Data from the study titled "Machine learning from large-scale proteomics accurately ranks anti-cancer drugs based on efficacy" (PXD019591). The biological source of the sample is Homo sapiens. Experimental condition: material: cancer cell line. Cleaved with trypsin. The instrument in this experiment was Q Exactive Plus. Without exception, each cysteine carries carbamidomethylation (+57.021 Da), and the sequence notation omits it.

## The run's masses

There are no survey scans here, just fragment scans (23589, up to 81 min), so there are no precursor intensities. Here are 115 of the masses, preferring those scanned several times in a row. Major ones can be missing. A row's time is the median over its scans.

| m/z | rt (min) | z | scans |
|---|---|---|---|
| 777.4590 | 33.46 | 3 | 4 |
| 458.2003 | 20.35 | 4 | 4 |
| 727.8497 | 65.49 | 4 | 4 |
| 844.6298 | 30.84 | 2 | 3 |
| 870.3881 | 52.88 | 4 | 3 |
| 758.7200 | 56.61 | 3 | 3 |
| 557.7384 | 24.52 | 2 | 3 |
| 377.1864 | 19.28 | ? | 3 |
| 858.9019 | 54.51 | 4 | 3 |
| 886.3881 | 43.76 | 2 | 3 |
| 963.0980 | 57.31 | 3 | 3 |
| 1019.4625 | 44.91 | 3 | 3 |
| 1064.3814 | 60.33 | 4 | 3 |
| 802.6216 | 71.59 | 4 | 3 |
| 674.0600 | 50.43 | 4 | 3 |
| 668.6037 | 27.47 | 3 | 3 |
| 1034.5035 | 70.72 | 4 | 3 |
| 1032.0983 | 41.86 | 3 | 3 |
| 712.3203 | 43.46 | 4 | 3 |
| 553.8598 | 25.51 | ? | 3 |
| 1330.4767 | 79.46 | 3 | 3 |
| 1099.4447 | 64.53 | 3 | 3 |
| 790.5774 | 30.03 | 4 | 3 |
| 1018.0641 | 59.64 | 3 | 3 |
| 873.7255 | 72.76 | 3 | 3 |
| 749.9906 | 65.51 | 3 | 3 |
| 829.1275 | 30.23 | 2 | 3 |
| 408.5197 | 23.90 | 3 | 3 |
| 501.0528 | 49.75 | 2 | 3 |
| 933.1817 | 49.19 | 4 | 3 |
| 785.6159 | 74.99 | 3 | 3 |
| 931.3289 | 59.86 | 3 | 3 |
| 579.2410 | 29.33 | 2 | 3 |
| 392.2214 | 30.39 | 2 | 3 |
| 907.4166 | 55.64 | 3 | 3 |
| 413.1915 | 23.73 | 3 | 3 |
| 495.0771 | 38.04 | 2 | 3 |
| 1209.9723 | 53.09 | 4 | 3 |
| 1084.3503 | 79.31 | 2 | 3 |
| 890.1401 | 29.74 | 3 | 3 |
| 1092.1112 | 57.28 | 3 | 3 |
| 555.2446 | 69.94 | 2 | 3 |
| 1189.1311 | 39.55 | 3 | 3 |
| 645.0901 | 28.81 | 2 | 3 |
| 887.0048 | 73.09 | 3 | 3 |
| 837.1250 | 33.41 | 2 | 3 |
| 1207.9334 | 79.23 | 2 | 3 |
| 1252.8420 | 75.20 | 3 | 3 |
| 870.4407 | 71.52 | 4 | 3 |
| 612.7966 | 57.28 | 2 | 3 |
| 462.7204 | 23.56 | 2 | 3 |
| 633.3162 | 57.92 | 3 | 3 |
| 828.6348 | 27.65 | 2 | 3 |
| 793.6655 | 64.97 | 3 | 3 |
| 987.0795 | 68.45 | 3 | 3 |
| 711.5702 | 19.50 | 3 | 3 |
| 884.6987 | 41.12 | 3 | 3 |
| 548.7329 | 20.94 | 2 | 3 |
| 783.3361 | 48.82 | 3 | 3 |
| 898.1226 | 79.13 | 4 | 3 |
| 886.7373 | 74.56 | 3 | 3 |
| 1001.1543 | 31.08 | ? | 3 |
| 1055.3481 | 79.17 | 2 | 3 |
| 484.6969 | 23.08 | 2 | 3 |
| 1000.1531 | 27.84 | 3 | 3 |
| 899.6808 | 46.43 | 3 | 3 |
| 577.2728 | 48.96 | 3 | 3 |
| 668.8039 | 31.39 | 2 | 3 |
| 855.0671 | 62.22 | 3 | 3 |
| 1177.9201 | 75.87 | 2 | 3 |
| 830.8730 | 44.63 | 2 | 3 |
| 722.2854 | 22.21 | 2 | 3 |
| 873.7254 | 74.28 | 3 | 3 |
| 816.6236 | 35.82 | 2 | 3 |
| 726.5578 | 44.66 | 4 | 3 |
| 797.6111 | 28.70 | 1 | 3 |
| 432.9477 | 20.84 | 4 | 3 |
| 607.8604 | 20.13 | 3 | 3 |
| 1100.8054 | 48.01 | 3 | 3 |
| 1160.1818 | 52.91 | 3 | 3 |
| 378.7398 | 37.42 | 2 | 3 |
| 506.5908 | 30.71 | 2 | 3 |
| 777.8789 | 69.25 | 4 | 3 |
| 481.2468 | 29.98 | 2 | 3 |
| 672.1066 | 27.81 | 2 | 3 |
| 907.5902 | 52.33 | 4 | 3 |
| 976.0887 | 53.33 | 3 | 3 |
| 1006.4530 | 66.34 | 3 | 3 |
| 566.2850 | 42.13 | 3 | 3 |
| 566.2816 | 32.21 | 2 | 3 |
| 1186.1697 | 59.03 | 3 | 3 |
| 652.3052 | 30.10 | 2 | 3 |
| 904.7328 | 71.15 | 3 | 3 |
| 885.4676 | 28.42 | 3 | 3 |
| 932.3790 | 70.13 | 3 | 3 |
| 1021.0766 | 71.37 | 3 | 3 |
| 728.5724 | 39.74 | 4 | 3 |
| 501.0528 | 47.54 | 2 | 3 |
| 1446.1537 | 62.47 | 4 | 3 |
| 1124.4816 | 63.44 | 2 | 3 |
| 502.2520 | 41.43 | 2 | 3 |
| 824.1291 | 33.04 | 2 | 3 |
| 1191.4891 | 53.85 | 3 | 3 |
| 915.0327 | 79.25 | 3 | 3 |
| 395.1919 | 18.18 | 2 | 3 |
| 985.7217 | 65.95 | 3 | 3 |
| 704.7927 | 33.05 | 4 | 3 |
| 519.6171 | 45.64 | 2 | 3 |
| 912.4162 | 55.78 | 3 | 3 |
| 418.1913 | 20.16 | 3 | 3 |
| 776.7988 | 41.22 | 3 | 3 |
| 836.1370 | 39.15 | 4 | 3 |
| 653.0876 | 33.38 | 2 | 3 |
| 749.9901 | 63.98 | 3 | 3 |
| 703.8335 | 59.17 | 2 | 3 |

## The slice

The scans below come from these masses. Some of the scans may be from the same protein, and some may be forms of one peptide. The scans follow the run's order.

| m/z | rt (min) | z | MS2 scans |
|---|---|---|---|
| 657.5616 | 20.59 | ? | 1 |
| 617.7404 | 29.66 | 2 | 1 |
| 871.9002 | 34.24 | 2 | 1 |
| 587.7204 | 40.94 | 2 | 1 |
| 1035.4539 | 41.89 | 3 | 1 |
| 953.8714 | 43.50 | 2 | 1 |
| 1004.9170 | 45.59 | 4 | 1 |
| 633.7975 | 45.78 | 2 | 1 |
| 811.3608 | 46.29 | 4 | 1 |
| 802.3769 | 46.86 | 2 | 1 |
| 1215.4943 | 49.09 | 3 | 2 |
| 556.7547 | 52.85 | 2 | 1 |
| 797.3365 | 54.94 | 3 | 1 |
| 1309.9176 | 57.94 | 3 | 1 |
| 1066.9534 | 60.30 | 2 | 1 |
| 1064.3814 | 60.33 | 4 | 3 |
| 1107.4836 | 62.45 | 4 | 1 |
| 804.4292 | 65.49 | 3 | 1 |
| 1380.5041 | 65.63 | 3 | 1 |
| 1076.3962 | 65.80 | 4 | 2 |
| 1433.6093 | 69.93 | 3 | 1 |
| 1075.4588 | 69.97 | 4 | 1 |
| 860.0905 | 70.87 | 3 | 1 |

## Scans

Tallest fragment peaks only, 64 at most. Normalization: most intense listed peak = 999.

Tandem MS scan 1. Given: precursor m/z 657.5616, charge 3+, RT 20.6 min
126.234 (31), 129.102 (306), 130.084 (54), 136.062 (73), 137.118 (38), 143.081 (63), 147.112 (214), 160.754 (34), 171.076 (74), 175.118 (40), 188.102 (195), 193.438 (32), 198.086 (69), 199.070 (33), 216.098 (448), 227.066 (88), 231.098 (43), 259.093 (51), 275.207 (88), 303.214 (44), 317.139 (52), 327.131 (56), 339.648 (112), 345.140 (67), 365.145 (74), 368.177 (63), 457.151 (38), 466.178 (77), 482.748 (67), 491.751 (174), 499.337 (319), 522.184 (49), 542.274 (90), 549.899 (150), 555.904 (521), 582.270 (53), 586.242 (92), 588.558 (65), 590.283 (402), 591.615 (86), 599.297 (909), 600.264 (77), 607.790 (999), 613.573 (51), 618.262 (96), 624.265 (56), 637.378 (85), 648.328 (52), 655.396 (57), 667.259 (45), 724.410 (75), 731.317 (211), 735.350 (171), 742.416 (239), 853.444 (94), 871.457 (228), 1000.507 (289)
Fragment ions: 147.11 y1, 275.21 y2, 648.33 y5, 735.35 y6, 368.18 y6²⁺, 667.26 y10²⁺, 129.10 y1-H2O, 618.26 y10-H3PO4²⁺, 731.32 y12-H3PO4²⁺, 227.07 b2-H2O
Proposed peptide: EDS[Phospho]PERCS[Phospho]DSDEEKK [high]

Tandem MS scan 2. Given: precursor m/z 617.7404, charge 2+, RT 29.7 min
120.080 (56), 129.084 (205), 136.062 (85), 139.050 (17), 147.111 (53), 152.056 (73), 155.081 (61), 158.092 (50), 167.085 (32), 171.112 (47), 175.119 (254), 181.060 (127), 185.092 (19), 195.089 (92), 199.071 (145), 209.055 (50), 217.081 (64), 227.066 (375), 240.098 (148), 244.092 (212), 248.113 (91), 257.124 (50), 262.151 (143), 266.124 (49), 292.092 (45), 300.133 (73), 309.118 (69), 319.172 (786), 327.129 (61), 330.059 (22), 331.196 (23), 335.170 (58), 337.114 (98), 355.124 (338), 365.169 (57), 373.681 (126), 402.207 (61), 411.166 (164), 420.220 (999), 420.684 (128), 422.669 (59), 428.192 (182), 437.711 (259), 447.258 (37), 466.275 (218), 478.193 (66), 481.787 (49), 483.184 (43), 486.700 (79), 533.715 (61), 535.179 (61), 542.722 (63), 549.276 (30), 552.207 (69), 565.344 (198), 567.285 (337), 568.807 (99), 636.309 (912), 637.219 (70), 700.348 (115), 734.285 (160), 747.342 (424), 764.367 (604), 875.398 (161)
Fragment ions: 175.12 y1, 262.15 y2, 319.17 y3, 420.22 y4, 567.29 y5, 734.29 y6, 158.09 y1-NH3, 402.21 y4-H2O, 549.28 y5-H2O, 636.31 y6-H3PO4, 764.37 y7-H3PO4, 422.67 y7-H2O²⁺, 486.70 y8-H2O²⁺, 227.07 b2-H2O, 355.12 b3-H2O, 483.18 b4-H2O, 217.08 a2, 244.09 int(DQ), 257.12 int(QQ), 120.08 immonium F
Proposed peptide: EDQQS[Phospho]FTGSR [very high]

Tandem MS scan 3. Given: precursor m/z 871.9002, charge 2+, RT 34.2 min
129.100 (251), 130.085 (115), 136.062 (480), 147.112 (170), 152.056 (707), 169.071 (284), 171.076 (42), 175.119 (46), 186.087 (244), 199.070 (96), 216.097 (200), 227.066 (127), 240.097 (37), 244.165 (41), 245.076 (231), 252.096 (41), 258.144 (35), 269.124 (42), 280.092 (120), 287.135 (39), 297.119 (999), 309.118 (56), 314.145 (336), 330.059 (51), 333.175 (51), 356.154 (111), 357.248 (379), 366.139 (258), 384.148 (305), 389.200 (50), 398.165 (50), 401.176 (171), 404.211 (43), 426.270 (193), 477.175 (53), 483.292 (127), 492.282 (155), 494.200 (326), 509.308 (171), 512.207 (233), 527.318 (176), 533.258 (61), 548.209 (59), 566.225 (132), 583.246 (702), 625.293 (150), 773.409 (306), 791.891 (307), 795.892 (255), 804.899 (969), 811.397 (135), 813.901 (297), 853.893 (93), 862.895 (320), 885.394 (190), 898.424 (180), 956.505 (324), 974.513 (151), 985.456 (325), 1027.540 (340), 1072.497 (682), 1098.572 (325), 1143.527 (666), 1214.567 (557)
Fragment ions: 147.11 y1, 357.25 y3, 625.29 y5, 811.40 y7, 898.42 y8, 985.46 y9, 1072.50 y10, 1143.53 y11, 1214.57 y12, 186.09 b2, 314.15 b3, 401.18 b4, 129.10 y1-H2O, 130.09 y1-NH3, 426.27 y4-H3PO4, 527.32 y5-H3PO4, 974.51 y10-H3PO4, 297.12 b3-NH3, 384.15 b4-NH3, 512.21 b5-NH3, 583.25 b6-NH3, 862.90 parent-H2O²⁺, 216.10 int(QS), 269.12 int(SQA-H2O), 287.14 int(SQA)
Proposed peptide: QGQSQAASSSSVTS[Phospho]PIK [high]

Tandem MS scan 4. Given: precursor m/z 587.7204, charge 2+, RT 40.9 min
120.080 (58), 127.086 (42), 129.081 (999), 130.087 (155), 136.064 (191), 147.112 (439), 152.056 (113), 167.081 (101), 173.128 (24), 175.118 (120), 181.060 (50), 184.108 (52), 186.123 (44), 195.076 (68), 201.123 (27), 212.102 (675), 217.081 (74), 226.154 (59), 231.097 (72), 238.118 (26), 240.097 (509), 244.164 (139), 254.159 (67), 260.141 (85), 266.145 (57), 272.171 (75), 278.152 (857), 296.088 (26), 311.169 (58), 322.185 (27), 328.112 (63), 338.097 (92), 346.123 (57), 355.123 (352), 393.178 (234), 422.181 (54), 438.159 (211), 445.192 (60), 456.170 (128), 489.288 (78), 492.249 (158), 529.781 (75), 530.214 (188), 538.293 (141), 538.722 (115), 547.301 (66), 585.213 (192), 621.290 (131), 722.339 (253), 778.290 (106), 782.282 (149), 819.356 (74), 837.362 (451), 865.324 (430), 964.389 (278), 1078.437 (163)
Fragment ions: 147.11 y1, 278.15 y2, 393.18 y3, 492.25 y4, 621.29 y5, 722.34 y6, 837.36 y7, 130.09 y1-NH3, 260.14 y2-H2O, 819.36 y7-H2O, 240.10 b2-H3PO4, 355.12 b3-H3PO4, 456.17 b4-H3PO4, 585.21 b5-H3PO4, 217.08 int(DT), 231.10 int(TE), 328.11 int(DTE-H2O), 346.12 int(DTE), 445.19 int(DTEV)
Proposed peptide: [Acetyl]-S[Phospho]QDTEVDMK [very high]

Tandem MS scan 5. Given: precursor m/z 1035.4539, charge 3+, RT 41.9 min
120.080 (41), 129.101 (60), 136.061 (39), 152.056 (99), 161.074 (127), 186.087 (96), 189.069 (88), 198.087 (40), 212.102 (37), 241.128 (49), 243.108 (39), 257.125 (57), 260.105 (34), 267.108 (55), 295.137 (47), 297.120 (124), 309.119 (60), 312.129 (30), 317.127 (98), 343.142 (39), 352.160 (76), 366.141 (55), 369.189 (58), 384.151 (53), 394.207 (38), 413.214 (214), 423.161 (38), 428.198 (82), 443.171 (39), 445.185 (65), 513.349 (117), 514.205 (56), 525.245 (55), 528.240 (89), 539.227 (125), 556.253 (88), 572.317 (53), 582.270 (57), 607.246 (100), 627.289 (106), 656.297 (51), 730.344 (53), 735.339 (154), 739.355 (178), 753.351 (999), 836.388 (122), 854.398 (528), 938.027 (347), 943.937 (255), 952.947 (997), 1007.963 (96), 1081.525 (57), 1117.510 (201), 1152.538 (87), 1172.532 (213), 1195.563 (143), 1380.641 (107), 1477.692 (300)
Fragment ions: 413.21 y3, 528.24 y4, 656.30 y5, 753.35 y6, 854.40 y7, 1081.53 y9, 1195.56 y10, 1380.64 y12, 1477.69 y13, 739.36 y13²⁺, 189.07 b2, 317.13 b3, 445.19 b5, 129.10 y1-H2O, 735.34 y6-H2O, 836.39 y7-H2O, 730.34 y13-H2O²⁺, 952.95 y18-H3PO4²⁺, 1117.51 y22-H3PO4²⁺, 514.21 b6-H2O, 627.29 b7-H2O, 161.07 a2, 186.09 int(QG), 212.10 int(PGG), 243.11 int(QN), 257.13 int(QGA), 260.11 int(MQ), 267.11 int(HE), 607.25 int(PQDHE), 120.08 immonium F
Proposed peptide: GMQGASIQGGSQPGGFS[Phospho]PGQNQVTPQDHEK [high]

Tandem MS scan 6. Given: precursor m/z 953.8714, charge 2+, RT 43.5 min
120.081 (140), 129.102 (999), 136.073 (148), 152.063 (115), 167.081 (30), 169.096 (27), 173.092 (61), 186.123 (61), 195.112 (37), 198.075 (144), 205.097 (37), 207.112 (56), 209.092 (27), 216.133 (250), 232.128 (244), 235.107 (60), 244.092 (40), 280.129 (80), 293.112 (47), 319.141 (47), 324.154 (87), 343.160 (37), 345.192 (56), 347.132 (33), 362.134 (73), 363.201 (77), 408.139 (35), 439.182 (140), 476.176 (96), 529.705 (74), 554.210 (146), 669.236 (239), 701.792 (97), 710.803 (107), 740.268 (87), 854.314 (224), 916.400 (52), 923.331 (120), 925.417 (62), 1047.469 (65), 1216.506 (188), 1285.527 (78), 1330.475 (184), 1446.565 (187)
Fragment ions: 232.13 y2, 235.11 b2, 363.20 b3, 916.40 b8, 1216.51 b11, 343.16 y3-H2O, 1446.57 y13-H3PO4, 345.19 b3-H2O, 1285.53 b12-H3PO4, 207.11 a2, 324.15 int(PPE), 439.18 int(PPED), 554.21 int(PPEDD), 669.24 int(PPEDDD), 120.08 immonium F, 136.07 immonium Y
Proposed peptide: FSKPPEDDDANS[Phospho]YENV [moderate]; or FSKPPEDDDANSY[Phospho]ENV [very low]

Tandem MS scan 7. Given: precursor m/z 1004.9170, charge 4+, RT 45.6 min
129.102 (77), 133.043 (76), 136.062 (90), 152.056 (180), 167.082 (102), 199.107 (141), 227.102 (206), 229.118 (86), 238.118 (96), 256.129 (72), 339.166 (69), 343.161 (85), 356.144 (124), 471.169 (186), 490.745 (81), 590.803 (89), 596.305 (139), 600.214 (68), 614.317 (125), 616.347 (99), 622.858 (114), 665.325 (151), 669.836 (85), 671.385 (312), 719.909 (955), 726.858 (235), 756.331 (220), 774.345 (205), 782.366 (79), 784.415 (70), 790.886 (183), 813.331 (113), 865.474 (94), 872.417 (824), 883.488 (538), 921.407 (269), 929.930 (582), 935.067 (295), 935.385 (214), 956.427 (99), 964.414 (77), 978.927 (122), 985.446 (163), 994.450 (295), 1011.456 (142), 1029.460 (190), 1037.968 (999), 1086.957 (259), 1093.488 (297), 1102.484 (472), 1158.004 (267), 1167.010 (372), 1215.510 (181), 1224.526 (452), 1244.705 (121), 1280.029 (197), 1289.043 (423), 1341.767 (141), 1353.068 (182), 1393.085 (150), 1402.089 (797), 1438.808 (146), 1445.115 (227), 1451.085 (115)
Fragment ions: 813.33 y5, 921.41 y14²⁺, 978.93 y15²⁺, 1086.96 y17²⁺, 935.39 y22³⁺, 1451.09 y23²⁺, 256.13 b3, 614.32 b7, 774.35 b8, 1029.46 b11, 490.75 y7-H3PO4²⁺, 590.80 y9-H3PO4²⁺, 669.84 y11-H3PO4²⁺, 726.86 y12-H3PO4²⁺, 790.89 y13-H3PO4²⁺, 872.42 y14-H3PO4²⁺, 929.93 y15-H3PO4²⁺, 994.45 y16-H3PO4²⁺, 1037.97 y17-H3PO4²⁺, 1102.48 y18-H3PO4²⁺, 1167.01 y19-H3PO4²⁺, 1224.53 y20-H3PO4²⁺, 1289.04 y21-H3PO4²⁺, 1402.09 y23-H3PO4²⁺, 238.12 b3-H2O, 339.17 b4-H2O, 596.31 b7-H2O, 756.33 b8-H2O, 1011.46 b11-H2O, 199.11 int(PT), 227.10 int(PE), 343.16 int(GPTS), 356.14 int(PEE), 471.17 int(PEED), 600.21 int(PEEDE), 133.04 immonium C(cam)
Proposed peptide: TGPTSGLCPSASPEEDEESEDYQNSASIHQWRES[Phospho]R [high]; or TGPTSGLCPSASPEEDEESEDYQNSAS[Phospho]IHQWRESR [very low]

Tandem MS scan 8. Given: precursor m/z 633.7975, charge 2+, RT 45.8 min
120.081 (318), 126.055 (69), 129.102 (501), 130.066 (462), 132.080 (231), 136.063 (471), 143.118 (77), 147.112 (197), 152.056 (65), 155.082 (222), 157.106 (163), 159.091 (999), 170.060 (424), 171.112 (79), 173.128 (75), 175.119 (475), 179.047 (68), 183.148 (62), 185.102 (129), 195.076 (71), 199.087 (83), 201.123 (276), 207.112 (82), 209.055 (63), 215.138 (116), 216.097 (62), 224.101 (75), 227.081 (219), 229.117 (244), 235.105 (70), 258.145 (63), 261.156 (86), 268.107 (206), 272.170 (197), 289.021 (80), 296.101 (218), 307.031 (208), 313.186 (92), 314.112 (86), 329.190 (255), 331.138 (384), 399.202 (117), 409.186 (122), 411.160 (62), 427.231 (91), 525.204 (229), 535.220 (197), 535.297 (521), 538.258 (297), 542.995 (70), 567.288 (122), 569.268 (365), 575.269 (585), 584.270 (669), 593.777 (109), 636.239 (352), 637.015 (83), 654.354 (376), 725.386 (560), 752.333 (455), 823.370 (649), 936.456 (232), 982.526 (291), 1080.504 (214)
Fragment ions: 147.11 y1, 411.16 y3, 525.20 y4, 752.33 y6, 823.37 y7, 936.46 y8, 1080.50 y10, 331.14 b3, 129.10 y1-H2O, 313.19 y3-H3PO4, 427.23 y4-H3PO4, 636.24 y5-NH3, 654.35 y6-H3PO4, 725.39 y7-H3PO4, 982.53 y10-H3PO4, 258.15 int(GSL), 159.09 immonium W
Proposed peptide: WGSLAVQNS[Phospho]PK [very high]

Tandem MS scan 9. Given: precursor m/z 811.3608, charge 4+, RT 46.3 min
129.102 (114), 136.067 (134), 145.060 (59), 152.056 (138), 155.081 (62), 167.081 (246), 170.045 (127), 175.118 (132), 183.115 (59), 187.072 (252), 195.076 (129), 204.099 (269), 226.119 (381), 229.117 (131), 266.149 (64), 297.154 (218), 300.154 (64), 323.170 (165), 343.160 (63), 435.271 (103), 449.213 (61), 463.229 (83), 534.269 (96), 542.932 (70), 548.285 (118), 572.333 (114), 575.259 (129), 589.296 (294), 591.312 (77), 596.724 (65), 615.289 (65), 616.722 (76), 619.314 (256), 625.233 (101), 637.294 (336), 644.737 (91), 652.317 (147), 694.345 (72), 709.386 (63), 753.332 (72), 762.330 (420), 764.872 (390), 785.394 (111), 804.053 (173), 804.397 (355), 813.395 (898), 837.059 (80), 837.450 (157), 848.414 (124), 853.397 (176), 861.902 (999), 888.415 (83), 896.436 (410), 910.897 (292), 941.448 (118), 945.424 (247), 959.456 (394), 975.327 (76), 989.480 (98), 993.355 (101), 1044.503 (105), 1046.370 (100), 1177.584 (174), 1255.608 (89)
Fragment ions: 175.12 y1, 435.27 y3, 572.33 y4, 709.39 y5, 837.45 y6, 1177.58 y9, 589.30 y9²⁺, 575.26 y14³⁺, 637.29 b8, 888.42 b11, 959.46 b12, 1255.61 b15, 652.32 y11-H3PO4²⁺, 764.87 y13-H3PO4²⁺, 945.42 y16-H3PO4²⁺, 813.40 b10-H2O, 941.45 b12-H2O, 226.12 int(PGA), 266.15 int(PPA), 297.15 int(APQ), 323.17 int(PPQ), 548.29 int(PPGAPQ)
Proposed peptide: AGADGPPAPPGAPQAPS[Phospho]PPQGS[Phospho]PQDQHHFLR [high]

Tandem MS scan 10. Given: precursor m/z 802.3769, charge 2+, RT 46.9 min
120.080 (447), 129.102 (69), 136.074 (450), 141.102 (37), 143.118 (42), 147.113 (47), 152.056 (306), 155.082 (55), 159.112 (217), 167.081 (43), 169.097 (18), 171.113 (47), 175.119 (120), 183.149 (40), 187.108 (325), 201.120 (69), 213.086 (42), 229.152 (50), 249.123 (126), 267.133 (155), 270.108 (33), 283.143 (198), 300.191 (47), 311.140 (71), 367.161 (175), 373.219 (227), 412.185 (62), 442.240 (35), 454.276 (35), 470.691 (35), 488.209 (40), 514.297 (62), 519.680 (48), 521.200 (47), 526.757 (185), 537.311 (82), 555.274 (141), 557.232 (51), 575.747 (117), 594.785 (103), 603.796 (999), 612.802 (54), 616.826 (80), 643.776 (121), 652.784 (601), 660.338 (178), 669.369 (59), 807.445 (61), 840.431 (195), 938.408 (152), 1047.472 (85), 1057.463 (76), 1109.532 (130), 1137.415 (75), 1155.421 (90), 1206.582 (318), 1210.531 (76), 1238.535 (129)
Fragment ions: 175.12 y1, 373.22 y3, 938.41 y8, 575.75 y10²⁺, 652.78 y12²⁺, 187.11 b2, 300.19 b3, 442.24 y4-H3PO4, 669.37 y6-H3PO4, 840.43 y8-H3PO4, 526.76 y10-H3PO4²⁺, 1109.53 y11-H3PO4, 555.27 y11-H3PO4²⁺, 1206.58 y12-H3PO4, 603.80 y12-H3PO4²⁺, 643.78 y12-H2O²⁺, 660.34 y13-H3PO4²⁺, 169.10 b2-H2O, 159.11 a2, 155.08 int(PG), 213.09 int(PD), 270.11 int(GPD), 367.16 int(PGPD)
Proposed peptide: SVLPGPDGNINS[Phospho]PTR [very high]

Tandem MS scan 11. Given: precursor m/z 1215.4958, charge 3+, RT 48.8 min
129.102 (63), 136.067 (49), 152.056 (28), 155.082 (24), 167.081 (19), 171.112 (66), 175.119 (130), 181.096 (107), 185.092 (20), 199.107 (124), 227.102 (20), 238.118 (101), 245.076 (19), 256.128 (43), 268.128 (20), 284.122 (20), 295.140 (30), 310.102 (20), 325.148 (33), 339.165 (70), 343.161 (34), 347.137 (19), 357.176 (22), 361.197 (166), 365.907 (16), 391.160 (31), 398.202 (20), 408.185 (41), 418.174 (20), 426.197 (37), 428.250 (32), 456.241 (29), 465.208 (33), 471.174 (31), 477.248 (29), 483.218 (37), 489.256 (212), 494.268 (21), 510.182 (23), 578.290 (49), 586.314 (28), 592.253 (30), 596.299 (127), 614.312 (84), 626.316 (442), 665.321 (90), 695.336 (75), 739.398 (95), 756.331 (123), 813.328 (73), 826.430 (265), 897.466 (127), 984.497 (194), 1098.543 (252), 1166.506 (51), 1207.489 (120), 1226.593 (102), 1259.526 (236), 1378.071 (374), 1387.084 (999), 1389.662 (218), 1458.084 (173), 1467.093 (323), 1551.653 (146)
Fragment ions: 175.12 y1, 361.20 y2, 489.26 y3, 626.32 y4, 739.40 y5, 826.43 y6, 897.47 y7, 984.50 y8, 1098.54 y9, 1226.59 y10, 1389.66 y11, 695.34 y11²⁺, 256.13 b3, 357.18 b4, 614.31 b7, 1259.53 y21-H3PO4²⁺, 1387.08 y24-H3PO4²⁺, 1467.09 y25-H3PO4²⁺, 238.12 b3-H2O, 339.17 b4-H2O, 426.20 b5-H2O, 483.22 b6-H2O, 596.30 b7-H2O, 756.33 b8-H2O, 586.31 a7, 155.08 int(GP), 167.08 int(PS-H2O), 171.11 int(GL), 181.10 int(PT-H2O), 185.09 int(PS), 199.11 int(PT), 227.10 int(PE), 245.08 int(ED), 343.16 int(GPTS), 418.17 int(SGLC), 456.24 int(PTSGL), 471.17 int(PEED)
Proposed peptide: TGPTSGLCPSAS[Phospho]PEEDEESEDYQNSASIHQWR [moderate]; or TGPTSGLCPSASPEEDEES[Phospho]EDYQNSASIHQWR [very low]

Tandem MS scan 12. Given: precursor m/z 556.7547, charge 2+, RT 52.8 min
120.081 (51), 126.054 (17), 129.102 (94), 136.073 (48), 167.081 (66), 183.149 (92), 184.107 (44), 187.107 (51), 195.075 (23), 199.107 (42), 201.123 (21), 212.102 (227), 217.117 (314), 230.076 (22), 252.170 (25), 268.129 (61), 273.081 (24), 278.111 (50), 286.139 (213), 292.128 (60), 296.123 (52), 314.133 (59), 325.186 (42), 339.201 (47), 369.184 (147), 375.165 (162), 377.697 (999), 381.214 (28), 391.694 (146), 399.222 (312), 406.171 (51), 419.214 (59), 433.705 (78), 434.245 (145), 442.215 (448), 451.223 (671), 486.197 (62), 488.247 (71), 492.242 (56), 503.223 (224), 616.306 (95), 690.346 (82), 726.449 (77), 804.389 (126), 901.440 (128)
Fragment ions: 217.12 y2, 325.19 b3, 488.25 b4, 616.31 b5, 199.11 y2-H2O, 286.14 y3-H3PO4, 399.22 y4-H3PO4, 690.35 y6-H3PO4, 804.39 y7-H3PO4, 901.44 y8-H3PO4, 183.15 a2, 375.17 int(PNY), 406.17 int(NYQ), 503.22 int(PNYQ)
Proposed peptide: IPNYQLS[Phospho]PT [very high]

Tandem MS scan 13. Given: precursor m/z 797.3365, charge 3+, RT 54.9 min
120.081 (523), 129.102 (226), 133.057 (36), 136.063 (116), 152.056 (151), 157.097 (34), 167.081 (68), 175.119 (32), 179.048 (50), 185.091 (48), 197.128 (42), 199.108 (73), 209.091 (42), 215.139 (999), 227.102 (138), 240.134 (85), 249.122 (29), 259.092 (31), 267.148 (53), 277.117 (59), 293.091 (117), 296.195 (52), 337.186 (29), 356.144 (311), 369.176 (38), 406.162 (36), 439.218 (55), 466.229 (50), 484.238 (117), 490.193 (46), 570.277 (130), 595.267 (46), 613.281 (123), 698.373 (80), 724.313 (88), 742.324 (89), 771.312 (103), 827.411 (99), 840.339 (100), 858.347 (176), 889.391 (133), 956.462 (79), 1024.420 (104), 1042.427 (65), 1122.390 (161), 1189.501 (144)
Fragment ions: 215.14 y2, 570.28 y5, 698.37 y6, 827.41 y7, 956.46 y8, 197.13 y2-H2O, 771.31 b7-H2O, 858.35 b8-H3PO4, 1042.43 b10-H3PO4, 1122.39 b10-H2O, 1189.50 b11-H3PO4, 157.10 int(PS-CO), 167.08 int(PS-H2O), 185.09 int(PS), 199.11 int(PE-CO), 209.09 int(PE-H2O), 227.10 int(PE), 249.12 int(FE-CO), 259.09 int(EE), 277.12 int(FE), 356.14 int(PEE), 406.16 int(FEE), 484.24 int(EEKP), 120.08 immonium F
Proposed peptide: KLDDDSDS[Phospho]PSFFEEKPEEPV [low]; or KLDDDS[Phospho]DSPSFFEEKPEEPV [very low]

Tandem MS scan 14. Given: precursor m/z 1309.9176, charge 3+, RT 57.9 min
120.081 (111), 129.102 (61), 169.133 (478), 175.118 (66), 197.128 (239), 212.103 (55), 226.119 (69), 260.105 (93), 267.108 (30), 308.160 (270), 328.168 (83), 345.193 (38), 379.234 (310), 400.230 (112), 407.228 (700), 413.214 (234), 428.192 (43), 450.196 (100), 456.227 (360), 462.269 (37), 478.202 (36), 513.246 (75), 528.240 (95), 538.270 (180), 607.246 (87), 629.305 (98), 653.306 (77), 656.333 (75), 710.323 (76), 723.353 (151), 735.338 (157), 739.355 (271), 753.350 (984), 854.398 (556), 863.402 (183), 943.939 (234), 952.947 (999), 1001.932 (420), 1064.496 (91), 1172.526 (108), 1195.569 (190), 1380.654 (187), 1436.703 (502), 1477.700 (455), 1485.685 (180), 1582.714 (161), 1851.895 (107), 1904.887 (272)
Against scan 5, the neutral mass is about 823.39 Da heavier. Recurring here: that scan's y3, y4, y6, y7, y10, y12, y13 and y13²⁺.
Fragment ions: 413.21 y3, 528.24 y4, 753.35 y6, 854.40 y7, 1195.57 y10, 1380.65 y12, 1477.70 y13, 739.36 y13²⁺, 1001.93 y18²⁺, 308.16 b3, 407.23 b4, 538.27 b5, 723.35 b7, 129.10 y1-H2O, 735.34 y6-H2O, 1064.50 y9-NH3, 653.31 y11-H2O²⁺, 1904.89 y18-H3PO4, 952.95 y18-H3PO4²⁺, 1582.71 y32-H3PO4²⁺, 863.40 b9-H2O, 379.23 a4, 169.13 int(VP-CO), 197.13 int(VP), 212.10 int(PGG), 226.12 int(QP), 260.11 int(MQ), 267.11 int(HE), 328.17 int(PVM), 456.23 int(PVMQ), 478.20 int(PQDH), 513.25 int(PVMQG), 607.25 int(PQDHE), 120.08 immonium F
Proposed peptide: [Gln->pyro-Glu]-QVPVMQGTGMQGASIQGGSQPGGFS[Phospho]PGQNQVTPQDHEK [high]

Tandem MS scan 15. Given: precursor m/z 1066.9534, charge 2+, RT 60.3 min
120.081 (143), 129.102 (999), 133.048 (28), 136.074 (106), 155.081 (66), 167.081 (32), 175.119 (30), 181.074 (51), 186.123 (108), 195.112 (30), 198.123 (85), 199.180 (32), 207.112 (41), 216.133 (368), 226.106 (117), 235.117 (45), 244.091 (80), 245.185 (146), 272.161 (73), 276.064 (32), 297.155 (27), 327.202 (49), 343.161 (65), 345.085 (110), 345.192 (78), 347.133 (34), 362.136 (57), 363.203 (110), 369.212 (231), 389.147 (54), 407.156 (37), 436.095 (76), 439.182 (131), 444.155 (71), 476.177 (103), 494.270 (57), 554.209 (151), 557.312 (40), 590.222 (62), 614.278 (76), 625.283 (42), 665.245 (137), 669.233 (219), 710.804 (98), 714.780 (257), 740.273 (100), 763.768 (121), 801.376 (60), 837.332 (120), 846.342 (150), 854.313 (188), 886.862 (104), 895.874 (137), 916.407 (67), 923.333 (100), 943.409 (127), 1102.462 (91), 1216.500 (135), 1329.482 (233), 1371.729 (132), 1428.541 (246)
Fragment ions: 245.19 y2, 363.20 b3, 557.31 b5, 801.38 b7, 916.41 b8, 1102.46 b10, 1216.50 b11, 345.19 b3-H2O, 846.34 b15-H3PO4²⁺, 895.87 b16-H3PO4²⁺, 207.11 a2, 120.08 immonium F, 136.07 immonium Y
Proposed peptide: FSKPPEDDDANS[Phospho]YENVLI [high]

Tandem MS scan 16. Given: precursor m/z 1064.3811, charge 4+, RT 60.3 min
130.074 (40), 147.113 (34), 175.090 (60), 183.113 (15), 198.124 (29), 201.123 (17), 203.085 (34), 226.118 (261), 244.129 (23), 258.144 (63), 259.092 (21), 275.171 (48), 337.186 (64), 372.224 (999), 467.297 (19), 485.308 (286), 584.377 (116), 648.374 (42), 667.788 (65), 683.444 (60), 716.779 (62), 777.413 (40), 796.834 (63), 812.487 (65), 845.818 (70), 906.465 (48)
Fragment ions: nothing assigned
Proposed peptide: unassigned

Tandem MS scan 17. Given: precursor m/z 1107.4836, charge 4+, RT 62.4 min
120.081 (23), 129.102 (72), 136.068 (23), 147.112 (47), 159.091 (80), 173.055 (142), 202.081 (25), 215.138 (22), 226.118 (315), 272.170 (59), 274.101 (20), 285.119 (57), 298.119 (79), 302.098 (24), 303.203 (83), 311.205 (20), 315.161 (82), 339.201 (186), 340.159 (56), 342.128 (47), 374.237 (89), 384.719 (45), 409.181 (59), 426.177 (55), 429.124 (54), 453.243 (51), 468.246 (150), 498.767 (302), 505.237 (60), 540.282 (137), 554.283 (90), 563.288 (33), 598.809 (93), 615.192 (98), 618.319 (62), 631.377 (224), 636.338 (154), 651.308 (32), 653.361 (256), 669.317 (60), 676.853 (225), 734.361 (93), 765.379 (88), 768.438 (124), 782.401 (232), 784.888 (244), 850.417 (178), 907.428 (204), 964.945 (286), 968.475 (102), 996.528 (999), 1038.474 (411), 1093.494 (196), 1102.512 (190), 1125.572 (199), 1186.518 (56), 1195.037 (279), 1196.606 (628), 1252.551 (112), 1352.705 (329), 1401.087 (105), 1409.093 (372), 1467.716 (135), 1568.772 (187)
Fragment ions: 147.11 y1, 303.20 y3, 374.24 y4, 631.38 y7, 768.44 y8, 384.72 y8²⁺, 996.53 y10, 498.77 y10²⁺, 1125.57 y11, 563.29 y11²⁺, 1196.61 y12, 598.81 y12²⁺, 1352.71 y14, 676.85 y14²⁺, 1467.72 y15, 734.36 y15²⁺, 1568.77 y16, 784.89 y16²⁺, 850.42 y17²⁺, 907.43 y18²⁺, 964.95 y19²⁺, 1038.47 y20²⁺, 1102.51 y21²⁺, 1401.09 y26²⁺, 315.16 b3, 540.28 b5, 653.36 b6, 782.40 b7, 968.48 b8, 129.10 y1-H2O, 554.28 y11-H2O²⁺, 1093.49 y21-H2O²⁺, 1186.52 y23-H2O²⁺, 636.34 b6-NH3, 765.38 b7-NH3, 173.06 int(DG), 202.08 int(SN), 215.14 int(TI), 226.12 int(PQ), 274.10 int(TDG), 302.10 int(EDG), 339.20 int(PQI), 340.16 int(NPQ), 453.24 int(NPQI), 468.25 int(PQIE), 120.08 immonium F, 159.09 immonium W
Proposed peptide: LSNPQIEWQNSTIDS[Phospho]EDGEQFDNMTDGVAEPMHGSLAGVK [low]; or LSNPQIEWQNS[Phospho]TIDSEDGEQFDNMTDGVAEPMHGSLAGVK [very low]; or LSNPQIEWQNST[Phospho]IDSEDGEQFDNMTDGVAEPMHGSLAGVK [very low]

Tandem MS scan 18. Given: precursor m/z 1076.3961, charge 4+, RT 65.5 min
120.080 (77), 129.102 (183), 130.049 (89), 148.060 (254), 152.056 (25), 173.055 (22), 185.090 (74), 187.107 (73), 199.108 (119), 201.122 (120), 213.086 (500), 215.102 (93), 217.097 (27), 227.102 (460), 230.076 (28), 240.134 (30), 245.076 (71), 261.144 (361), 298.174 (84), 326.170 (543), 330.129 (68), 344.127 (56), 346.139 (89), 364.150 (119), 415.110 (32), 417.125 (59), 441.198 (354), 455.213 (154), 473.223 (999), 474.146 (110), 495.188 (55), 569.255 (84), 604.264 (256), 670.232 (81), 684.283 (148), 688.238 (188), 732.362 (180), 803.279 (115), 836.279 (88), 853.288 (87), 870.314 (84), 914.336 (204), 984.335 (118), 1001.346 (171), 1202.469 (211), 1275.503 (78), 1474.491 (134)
Fragment ions: 148.06 y1, 261.14 y2, 473.22 y4, 604.26 y5, 732.36 y6, 364.15 b3, 495.19 b4, 870.31 b7, 1001.35 b8, 1474.49 b13, 130.05 y1-H2O, 455.21 y4-H2O, 1275.50 y11-H3PO4, 1202.47 y22-H3PO4²⁺, 217.10 b2-H2O, 346.14 b3-H2O, 853.29 b7-NH3, 173.06 int(GD), 185.09 int(PD-CO), 187.11 int(DV-CO), 199.11 int(PE-CO), 213.09 int(PD), 215.10 int(DV), 227.10 int(PE), 230.08 int(GGD), 245.08 int(DE), 326.17 int(DLP), 330.13 int(DVD), 344.13 int(MPD), 417.13 int(GDED), 441.20 int(PEVD), 569.26 int(PEVDGA), 120.08 immonium F
Proposed peptide: FSEMM[Oxidation]NNMGGDEDVDLPEVDGADDDSQDS[Phospho]DDEKMPDLE [moderate]; or FSEMM[Oxidation]NNMGGDEDVDLPEVDGADDDS[Phospho]QDSDDEKMPDLE [very low]

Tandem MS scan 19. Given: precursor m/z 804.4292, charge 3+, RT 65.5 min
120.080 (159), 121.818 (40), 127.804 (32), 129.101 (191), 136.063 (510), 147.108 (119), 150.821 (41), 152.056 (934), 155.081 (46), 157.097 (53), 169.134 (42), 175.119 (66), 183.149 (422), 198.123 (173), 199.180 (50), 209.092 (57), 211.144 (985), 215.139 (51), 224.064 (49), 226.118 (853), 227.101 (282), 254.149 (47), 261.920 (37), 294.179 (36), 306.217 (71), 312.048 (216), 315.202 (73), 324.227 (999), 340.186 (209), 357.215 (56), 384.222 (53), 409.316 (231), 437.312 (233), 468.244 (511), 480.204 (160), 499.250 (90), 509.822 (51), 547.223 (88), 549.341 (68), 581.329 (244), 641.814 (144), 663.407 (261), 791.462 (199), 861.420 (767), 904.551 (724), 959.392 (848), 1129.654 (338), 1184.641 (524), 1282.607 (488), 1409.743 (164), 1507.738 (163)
Fragment ions: 315.20 y3, 959.39 y8, 480.20 y8²⁺, 1282.61 y11, 641.81 y11²⁺, 1507.74 y13, 211.14 b2, 324.23 b3, 437.31 b4, 663.41 b6, 904.55 b8, 1129.65 b10, 129.10 y1-H2O, 384.22 y4-H3PO4, 499.25 y5-H3PO4, 861.42 y8-H3PO4, 1184.64 y11-H3PO4, 1409.74 y13-H3PO4, 306.22 b3-H2O, 183.15 a2, 409.32 a4, 198.12 int(QP-CO), 209.09 int(PE-H2O), 226.12 int(QP), 227.10 int(PE), 340.19 int(LPE), 468.24 int(PELQ), 549.34 int(PQPLL)
Proposed peptide: LPLLPELQPQPLLPQHDS[Phospho]PAK [very high]

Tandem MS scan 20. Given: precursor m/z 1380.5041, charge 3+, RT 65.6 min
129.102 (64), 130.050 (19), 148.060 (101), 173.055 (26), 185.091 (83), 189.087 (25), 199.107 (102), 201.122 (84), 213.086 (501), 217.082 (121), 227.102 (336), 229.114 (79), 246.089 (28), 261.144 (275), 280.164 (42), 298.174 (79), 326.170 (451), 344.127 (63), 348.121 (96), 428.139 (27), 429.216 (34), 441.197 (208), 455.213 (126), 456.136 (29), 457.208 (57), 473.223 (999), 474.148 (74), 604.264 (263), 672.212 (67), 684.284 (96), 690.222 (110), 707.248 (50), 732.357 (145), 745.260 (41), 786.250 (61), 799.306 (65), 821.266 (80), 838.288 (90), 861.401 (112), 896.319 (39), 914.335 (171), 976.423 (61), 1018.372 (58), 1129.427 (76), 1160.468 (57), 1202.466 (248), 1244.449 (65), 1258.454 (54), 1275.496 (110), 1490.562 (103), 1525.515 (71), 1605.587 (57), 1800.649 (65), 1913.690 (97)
Fragment ions: 148.06 y1, 261.14 y2, 473.22 y4, 604.26 y5, 732.36 y6, 861.40 y7, 976.42 y8, 1258.45 y10, 217.08 b2, 348.12 b3, 707.25 b6, 838.29 b7, 1525.52 b14, 130.05 y1-H2O, 455.21 y4-H2O, 1160.47 y10-H3PO4, 1275.50 y11-H3PO4, 1202.47 y22-H3PO4²⁺, 690.22 b6-NH3, 821.27 b7-NH3, 189.09 a2, 173.06 int(GD), 185.09 int(PD-CO), 199.11 int(PE-CO), 213.09 int(PD), 227.10 int(PE), 246.09 int(MN), 326.17 int(DLP), 344.13 int(MPD), 441.20 int(PEVD), 457.21 int(MPDL)
Proposed peptide: SEMMNNMGGDEDVDLPEVDGADDDSQDS[Phospho]DDEKMPDLE [high]

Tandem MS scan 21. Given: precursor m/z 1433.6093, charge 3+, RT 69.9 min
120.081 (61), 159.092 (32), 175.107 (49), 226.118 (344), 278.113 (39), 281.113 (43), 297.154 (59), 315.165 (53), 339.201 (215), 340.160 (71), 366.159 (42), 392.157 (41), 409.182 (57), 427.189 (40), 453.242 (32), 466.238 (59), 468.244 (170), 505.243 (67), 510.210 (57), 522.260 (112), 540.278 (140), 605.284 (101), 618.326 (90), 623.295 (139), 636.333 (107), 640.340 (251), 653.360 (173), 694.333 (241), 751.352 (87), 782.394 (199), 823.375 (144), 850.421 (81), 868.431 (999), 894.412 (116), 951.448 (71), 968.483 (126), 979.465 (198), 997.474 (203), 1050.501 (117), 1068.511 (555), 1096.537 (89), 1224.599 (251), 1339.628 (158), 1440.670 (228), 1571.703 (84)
Fragment ions: 175.11 y2, 640.34 y7, 868.43 y9, 997.47 y10, 1068.51 y11, 1224.60 y13, 1339.63 y14, 1440.67 y15, 1571.70 y16, 315.17 b3, 540.28 b5, 653.36 b6, 968.48 b8, 1096.54 b9, 850.42 y9-H2O, 979.47 y10-H2O, 1050.50 y11-H2O, 297.15 b3-H2O, 522.26 b5-H2O, 636.33 b6-NH3, 951.45 b8-NH3, 226.12 int(PQ), 339.20 int(PQI), 340.16 int(NPQ), 366.16 int(PMH), 427.19 int(SNPQ), 453.24 int(NPQI), 468.24 int(PQIE), 510.21 int(PMHGS), 623.30 int(PMHGSL), 120.08 immonium F, 159.09 immonium W
Proposed peptide: LSNPQIEWQNS[Phospho]TIDSEDGEQFDNMTDGVAEPMHGSLAGV [very low]; or LSNPQIEWQNSTIDS[Phospho]EDGEQFDNMTDGVAEPMHGSLAGV [very low]; or LSNPQIEWQNST[Phospho]IDSEDGEQFDNMTDGVAEPMHGSLAGV [very low]

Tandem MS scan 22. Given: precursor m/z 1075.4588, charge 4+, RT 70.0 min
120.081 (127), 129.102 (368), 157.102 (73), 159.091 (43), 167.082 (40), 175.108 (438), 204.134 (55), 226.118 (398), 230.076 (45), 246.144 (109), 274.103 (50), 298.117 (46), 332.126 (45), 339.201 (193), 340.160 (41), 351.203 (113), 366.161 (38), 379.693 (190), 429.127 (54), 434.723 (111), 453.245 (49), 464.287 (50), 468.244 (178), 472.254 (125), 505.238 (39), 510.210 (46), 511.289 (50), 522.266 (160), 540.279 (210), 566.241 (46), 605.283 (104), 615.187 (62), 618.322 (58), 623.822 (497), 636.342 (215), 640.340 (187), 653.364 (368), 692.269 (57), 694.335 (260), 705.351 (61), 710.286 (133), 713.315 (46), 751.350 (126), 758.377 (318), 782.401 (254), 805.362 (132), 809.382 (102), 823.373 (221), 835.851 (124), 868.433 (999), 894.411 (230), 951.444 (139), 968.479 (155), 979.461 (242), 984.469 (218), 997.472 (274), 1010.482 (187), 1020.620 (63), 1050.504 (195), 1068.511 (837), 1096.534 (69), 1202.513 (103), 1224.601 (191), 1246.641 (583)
Fragment ions: 175.11 y2, 246.14 y3, 640.34 y7, 868.43 y9, 434.72 y9²⁺, 997.47 y10, 1068.51 y11, 1224.60 y13, 540.28 b5, 653.36 b6, 782.40 b7, 968.48 b8, 1096.53 b9, 979.46 y10-H2O, 1050.50 y11-H2O, 522.27 b5-H2O, 951.44 b8-NH3, 226.12 int(PQ), 230.08 int(DN), 274.10 int(TDG), 339.20 int(PQI), 340.16 int(NPQ), 366.16 int(PMH), 453.25 int(NPQI), 468.24 int(PQIE), 510.21 int(PMHGS), 120.08 immonium F, 159.09 immonium W
Proposed peptide: LSNPQIEWQNS[Phospho]TIDSEDGEQFDNMTDGVAEPMHGSLAGV [very low]; or LSNPQIEWQNSTIDS[Phospho]EDGEQFDNMTDGVAEPMHGSLAGV [very low]; or LSNPQIEWQNST[Phospho]IDSEDGEQFDNMTDGVAEPMHGSLAGV [very low]; or LSNPQIEWQNSTIDSEDGEQFDNMT[Phospho]DGVAEPMHGSLAGV [very low]

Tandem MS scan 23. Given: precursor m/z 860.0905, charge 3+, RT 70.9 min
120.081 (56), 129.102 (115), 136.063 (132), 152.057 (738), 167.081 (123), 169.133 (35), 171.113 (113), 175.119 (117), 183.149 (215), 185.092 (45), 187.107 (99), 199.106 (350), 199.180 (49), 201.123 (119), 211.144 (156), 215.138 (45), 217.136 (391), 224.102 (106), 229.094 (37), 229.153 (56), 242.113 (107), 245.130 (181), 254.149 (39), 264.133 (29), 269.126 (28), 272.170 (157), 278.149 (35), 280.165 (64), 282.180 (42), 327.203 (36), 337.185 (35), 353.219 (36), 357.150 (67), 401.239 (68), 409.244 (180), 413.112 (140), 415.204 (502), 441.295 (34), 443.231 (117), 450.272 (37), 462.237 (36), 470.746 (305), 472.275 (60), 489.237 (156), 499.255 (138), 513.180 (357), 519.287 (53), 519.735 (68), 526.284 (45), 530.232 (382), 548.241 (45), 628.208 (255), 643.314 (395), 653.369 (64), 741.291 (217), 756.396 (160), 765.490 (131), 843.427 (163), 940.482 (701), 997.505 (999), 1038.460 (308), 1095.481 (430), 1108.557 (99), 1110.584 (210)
Fragment ions: 175.12 y1, 513.18 y4, 628.21 y5, 741.29 y6, 1038.46 y9, 519.74 y9²⁺, 1095.48 y10, 548.24 y10²⁺, 245.13 b2, 443.23 b4, 653.37 b6, 415.20 y4-H3PO4, 530.23 y5-H3PO4, 643.31 y6-H3PO4, 756.40 y7-H3PO4, 843.43 y8-H3PO4, 940.48 y9-H3PO4, 470.75 y9-H3PO4²⁺, 997.51 y10-H3PO4, 499.26 y10-H3PO4²⁺, 1110.58 y11-H3PO4, 217.14 a2, 167.08 int(PS-H2O), 171.11 int(IG), 183.15 int(LP-CO), 185.09 int(PS), 199.11 int(PT), 201.12 int(SL), 211.14 int(LP), 224.10 int(GPS-H2O), 242.11 int(GPS), 409.24 int(LPTP), 526.28 int(PSLLD)
Proposed peptide: MLPTPIGTNSGTSLLGPSLLDGNS[Phospho]R [very high]

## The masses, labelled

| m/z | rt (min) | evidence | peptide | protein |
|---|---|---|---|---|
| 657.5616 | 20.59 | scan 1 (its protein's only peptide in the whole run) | EDS[Phospho]PERCS[Phospho]DSDEEKK | CLINT1 (rests on one peptide) |
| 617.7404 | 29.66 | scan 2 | EDQQS[Phospho]FTGSR | LAT2 |
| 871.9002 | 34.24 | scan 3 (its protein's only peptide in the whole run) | QGQSQAASSSSVTS[Phospho]PIK | CCNT2 (rests on one peptide) |
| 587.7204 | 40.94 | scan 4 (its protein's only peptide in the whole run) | [Acetyl]-S[Phospho]QDTEVDMK | SLC3A2 (rests on one peptide) |
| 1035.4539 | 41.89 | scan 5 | GMQGASIQGGSQPGGFS[Phospho]PGQNQVTPQDHEK | CSTF2 |
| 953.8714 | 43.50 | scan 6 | FSKPPEDDDANS[Phospho]YENV (site uncertain) | LAT2 |
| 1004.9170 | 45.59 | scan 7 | TGPTSGLCPSASPEEDEESEDYQNSASIHQWRES[Phospho]R (site uncertain) | LAT2 |
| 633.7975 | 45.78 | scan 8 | WGSLAVQNS[Phospho]PK | NELFE |
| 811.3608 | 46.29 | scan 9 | AGADGPPAPPGAPQAPS[Phospho]PPQGS[Phospho]PQDQHHFLR | CRAMP1 |
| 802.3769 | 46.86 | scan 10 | SVLPGPDGNINS[Phospho]PTR | POGZ |
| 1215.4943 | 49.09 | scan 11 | TGPTSGLCPSAS[Phospho]PEEDEESEDYQNSASIHQWR (site uncertain) | LAT2 |
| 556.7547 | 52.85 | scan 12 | IPNYQLS[Phospho]PT | NBN |
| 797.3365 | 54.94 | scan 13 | KLDDDSDS[Phospho]PSFFEEKPEEPV (site uncertain) | ADNP |
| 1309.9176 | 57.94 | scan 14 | [Gln->pyro-Glu]-QVPVMQGTGMQGASIQGGSQPGGFS[Phospho]PGQNQVTPQDHEK | CSTF2 |
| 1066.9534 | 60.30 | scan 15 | FSKPPEDDDANS[Phospho]YENVLI | LAT2 |
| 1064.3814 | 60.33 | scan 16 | not assigned | - |
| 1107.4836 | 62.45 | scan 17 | LSNPQIEWQNSTIDS[Phospho]EDGEQFDNMTDGVAEPMHGSLAGVK (site uncertain) | ADNP |
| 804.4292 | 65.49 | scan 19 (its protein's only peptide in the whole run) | LPLLPELQPQPLLPQHDS[Phospho]PAK | PANK1 (rests on one peptide) |
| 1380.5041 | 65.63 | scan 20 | SEMMNNMGGDEDVDLPEVDGADDDSQDS[Phospho]DDEKMPDLE | PTGES3 |
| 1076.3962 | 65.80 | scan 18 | FSEMM[Oxidation]NNMGGDEDVDLPEVDGADDDSQDS[Phospho]DDEKMPDLE (site uncertain) | PTGES3 |
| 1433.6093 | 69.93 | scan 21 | LSNPQIEWQNS[Phospho]TIDSEDGEQFDNMTDGVAEPMHGSLAGV (site uncertain) | ADNP |
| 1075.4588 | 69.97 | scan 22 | LSNPQIEWQNS[Phospho]TIDSEDGEQFDNMTDGVAEPMHGSLAGV (site uncertain) | ADNP |
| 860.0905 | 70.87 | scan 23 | MLPTPIGTNSGTSLLGPSLLDGNS[Phospho]R | CRAMP1 |

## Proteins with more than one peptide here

- Scans 2, 6, 7, 11 and 15: 5 peptides of Linker for activation of T-cells family member 2 (LAT2, Q9GZY6). These scans cover residues 47-56, 124-141 and 172-206 of its 243 residues.
- Scans 5 and 14: 2 peptides of Cleavage stimulation factor subunit 2 (CSTF2, P33240). These scans cover residues 500-537 of its 577 residues.
- Scans 9 and 23: 2 peptides of Protein cramped-like (CRAMP1, Q96RY5). These scans cover residues 54-84 and 1178-1202 of its 1269 residues.
- Scans 13, 17, 21 and 22: 3 peptides of Activity-dependent neuroprotector homeobox protein (ADNP, Q9H2P0). These scans cover residues 731-750 and 1057-1096 of its 1102 residues.
- Scans 18 and 20: 2 peptides of Prostaglandin E synthase 3 (PTGES3, Q15185). These scans cover residues 123-160 of its 160 residues.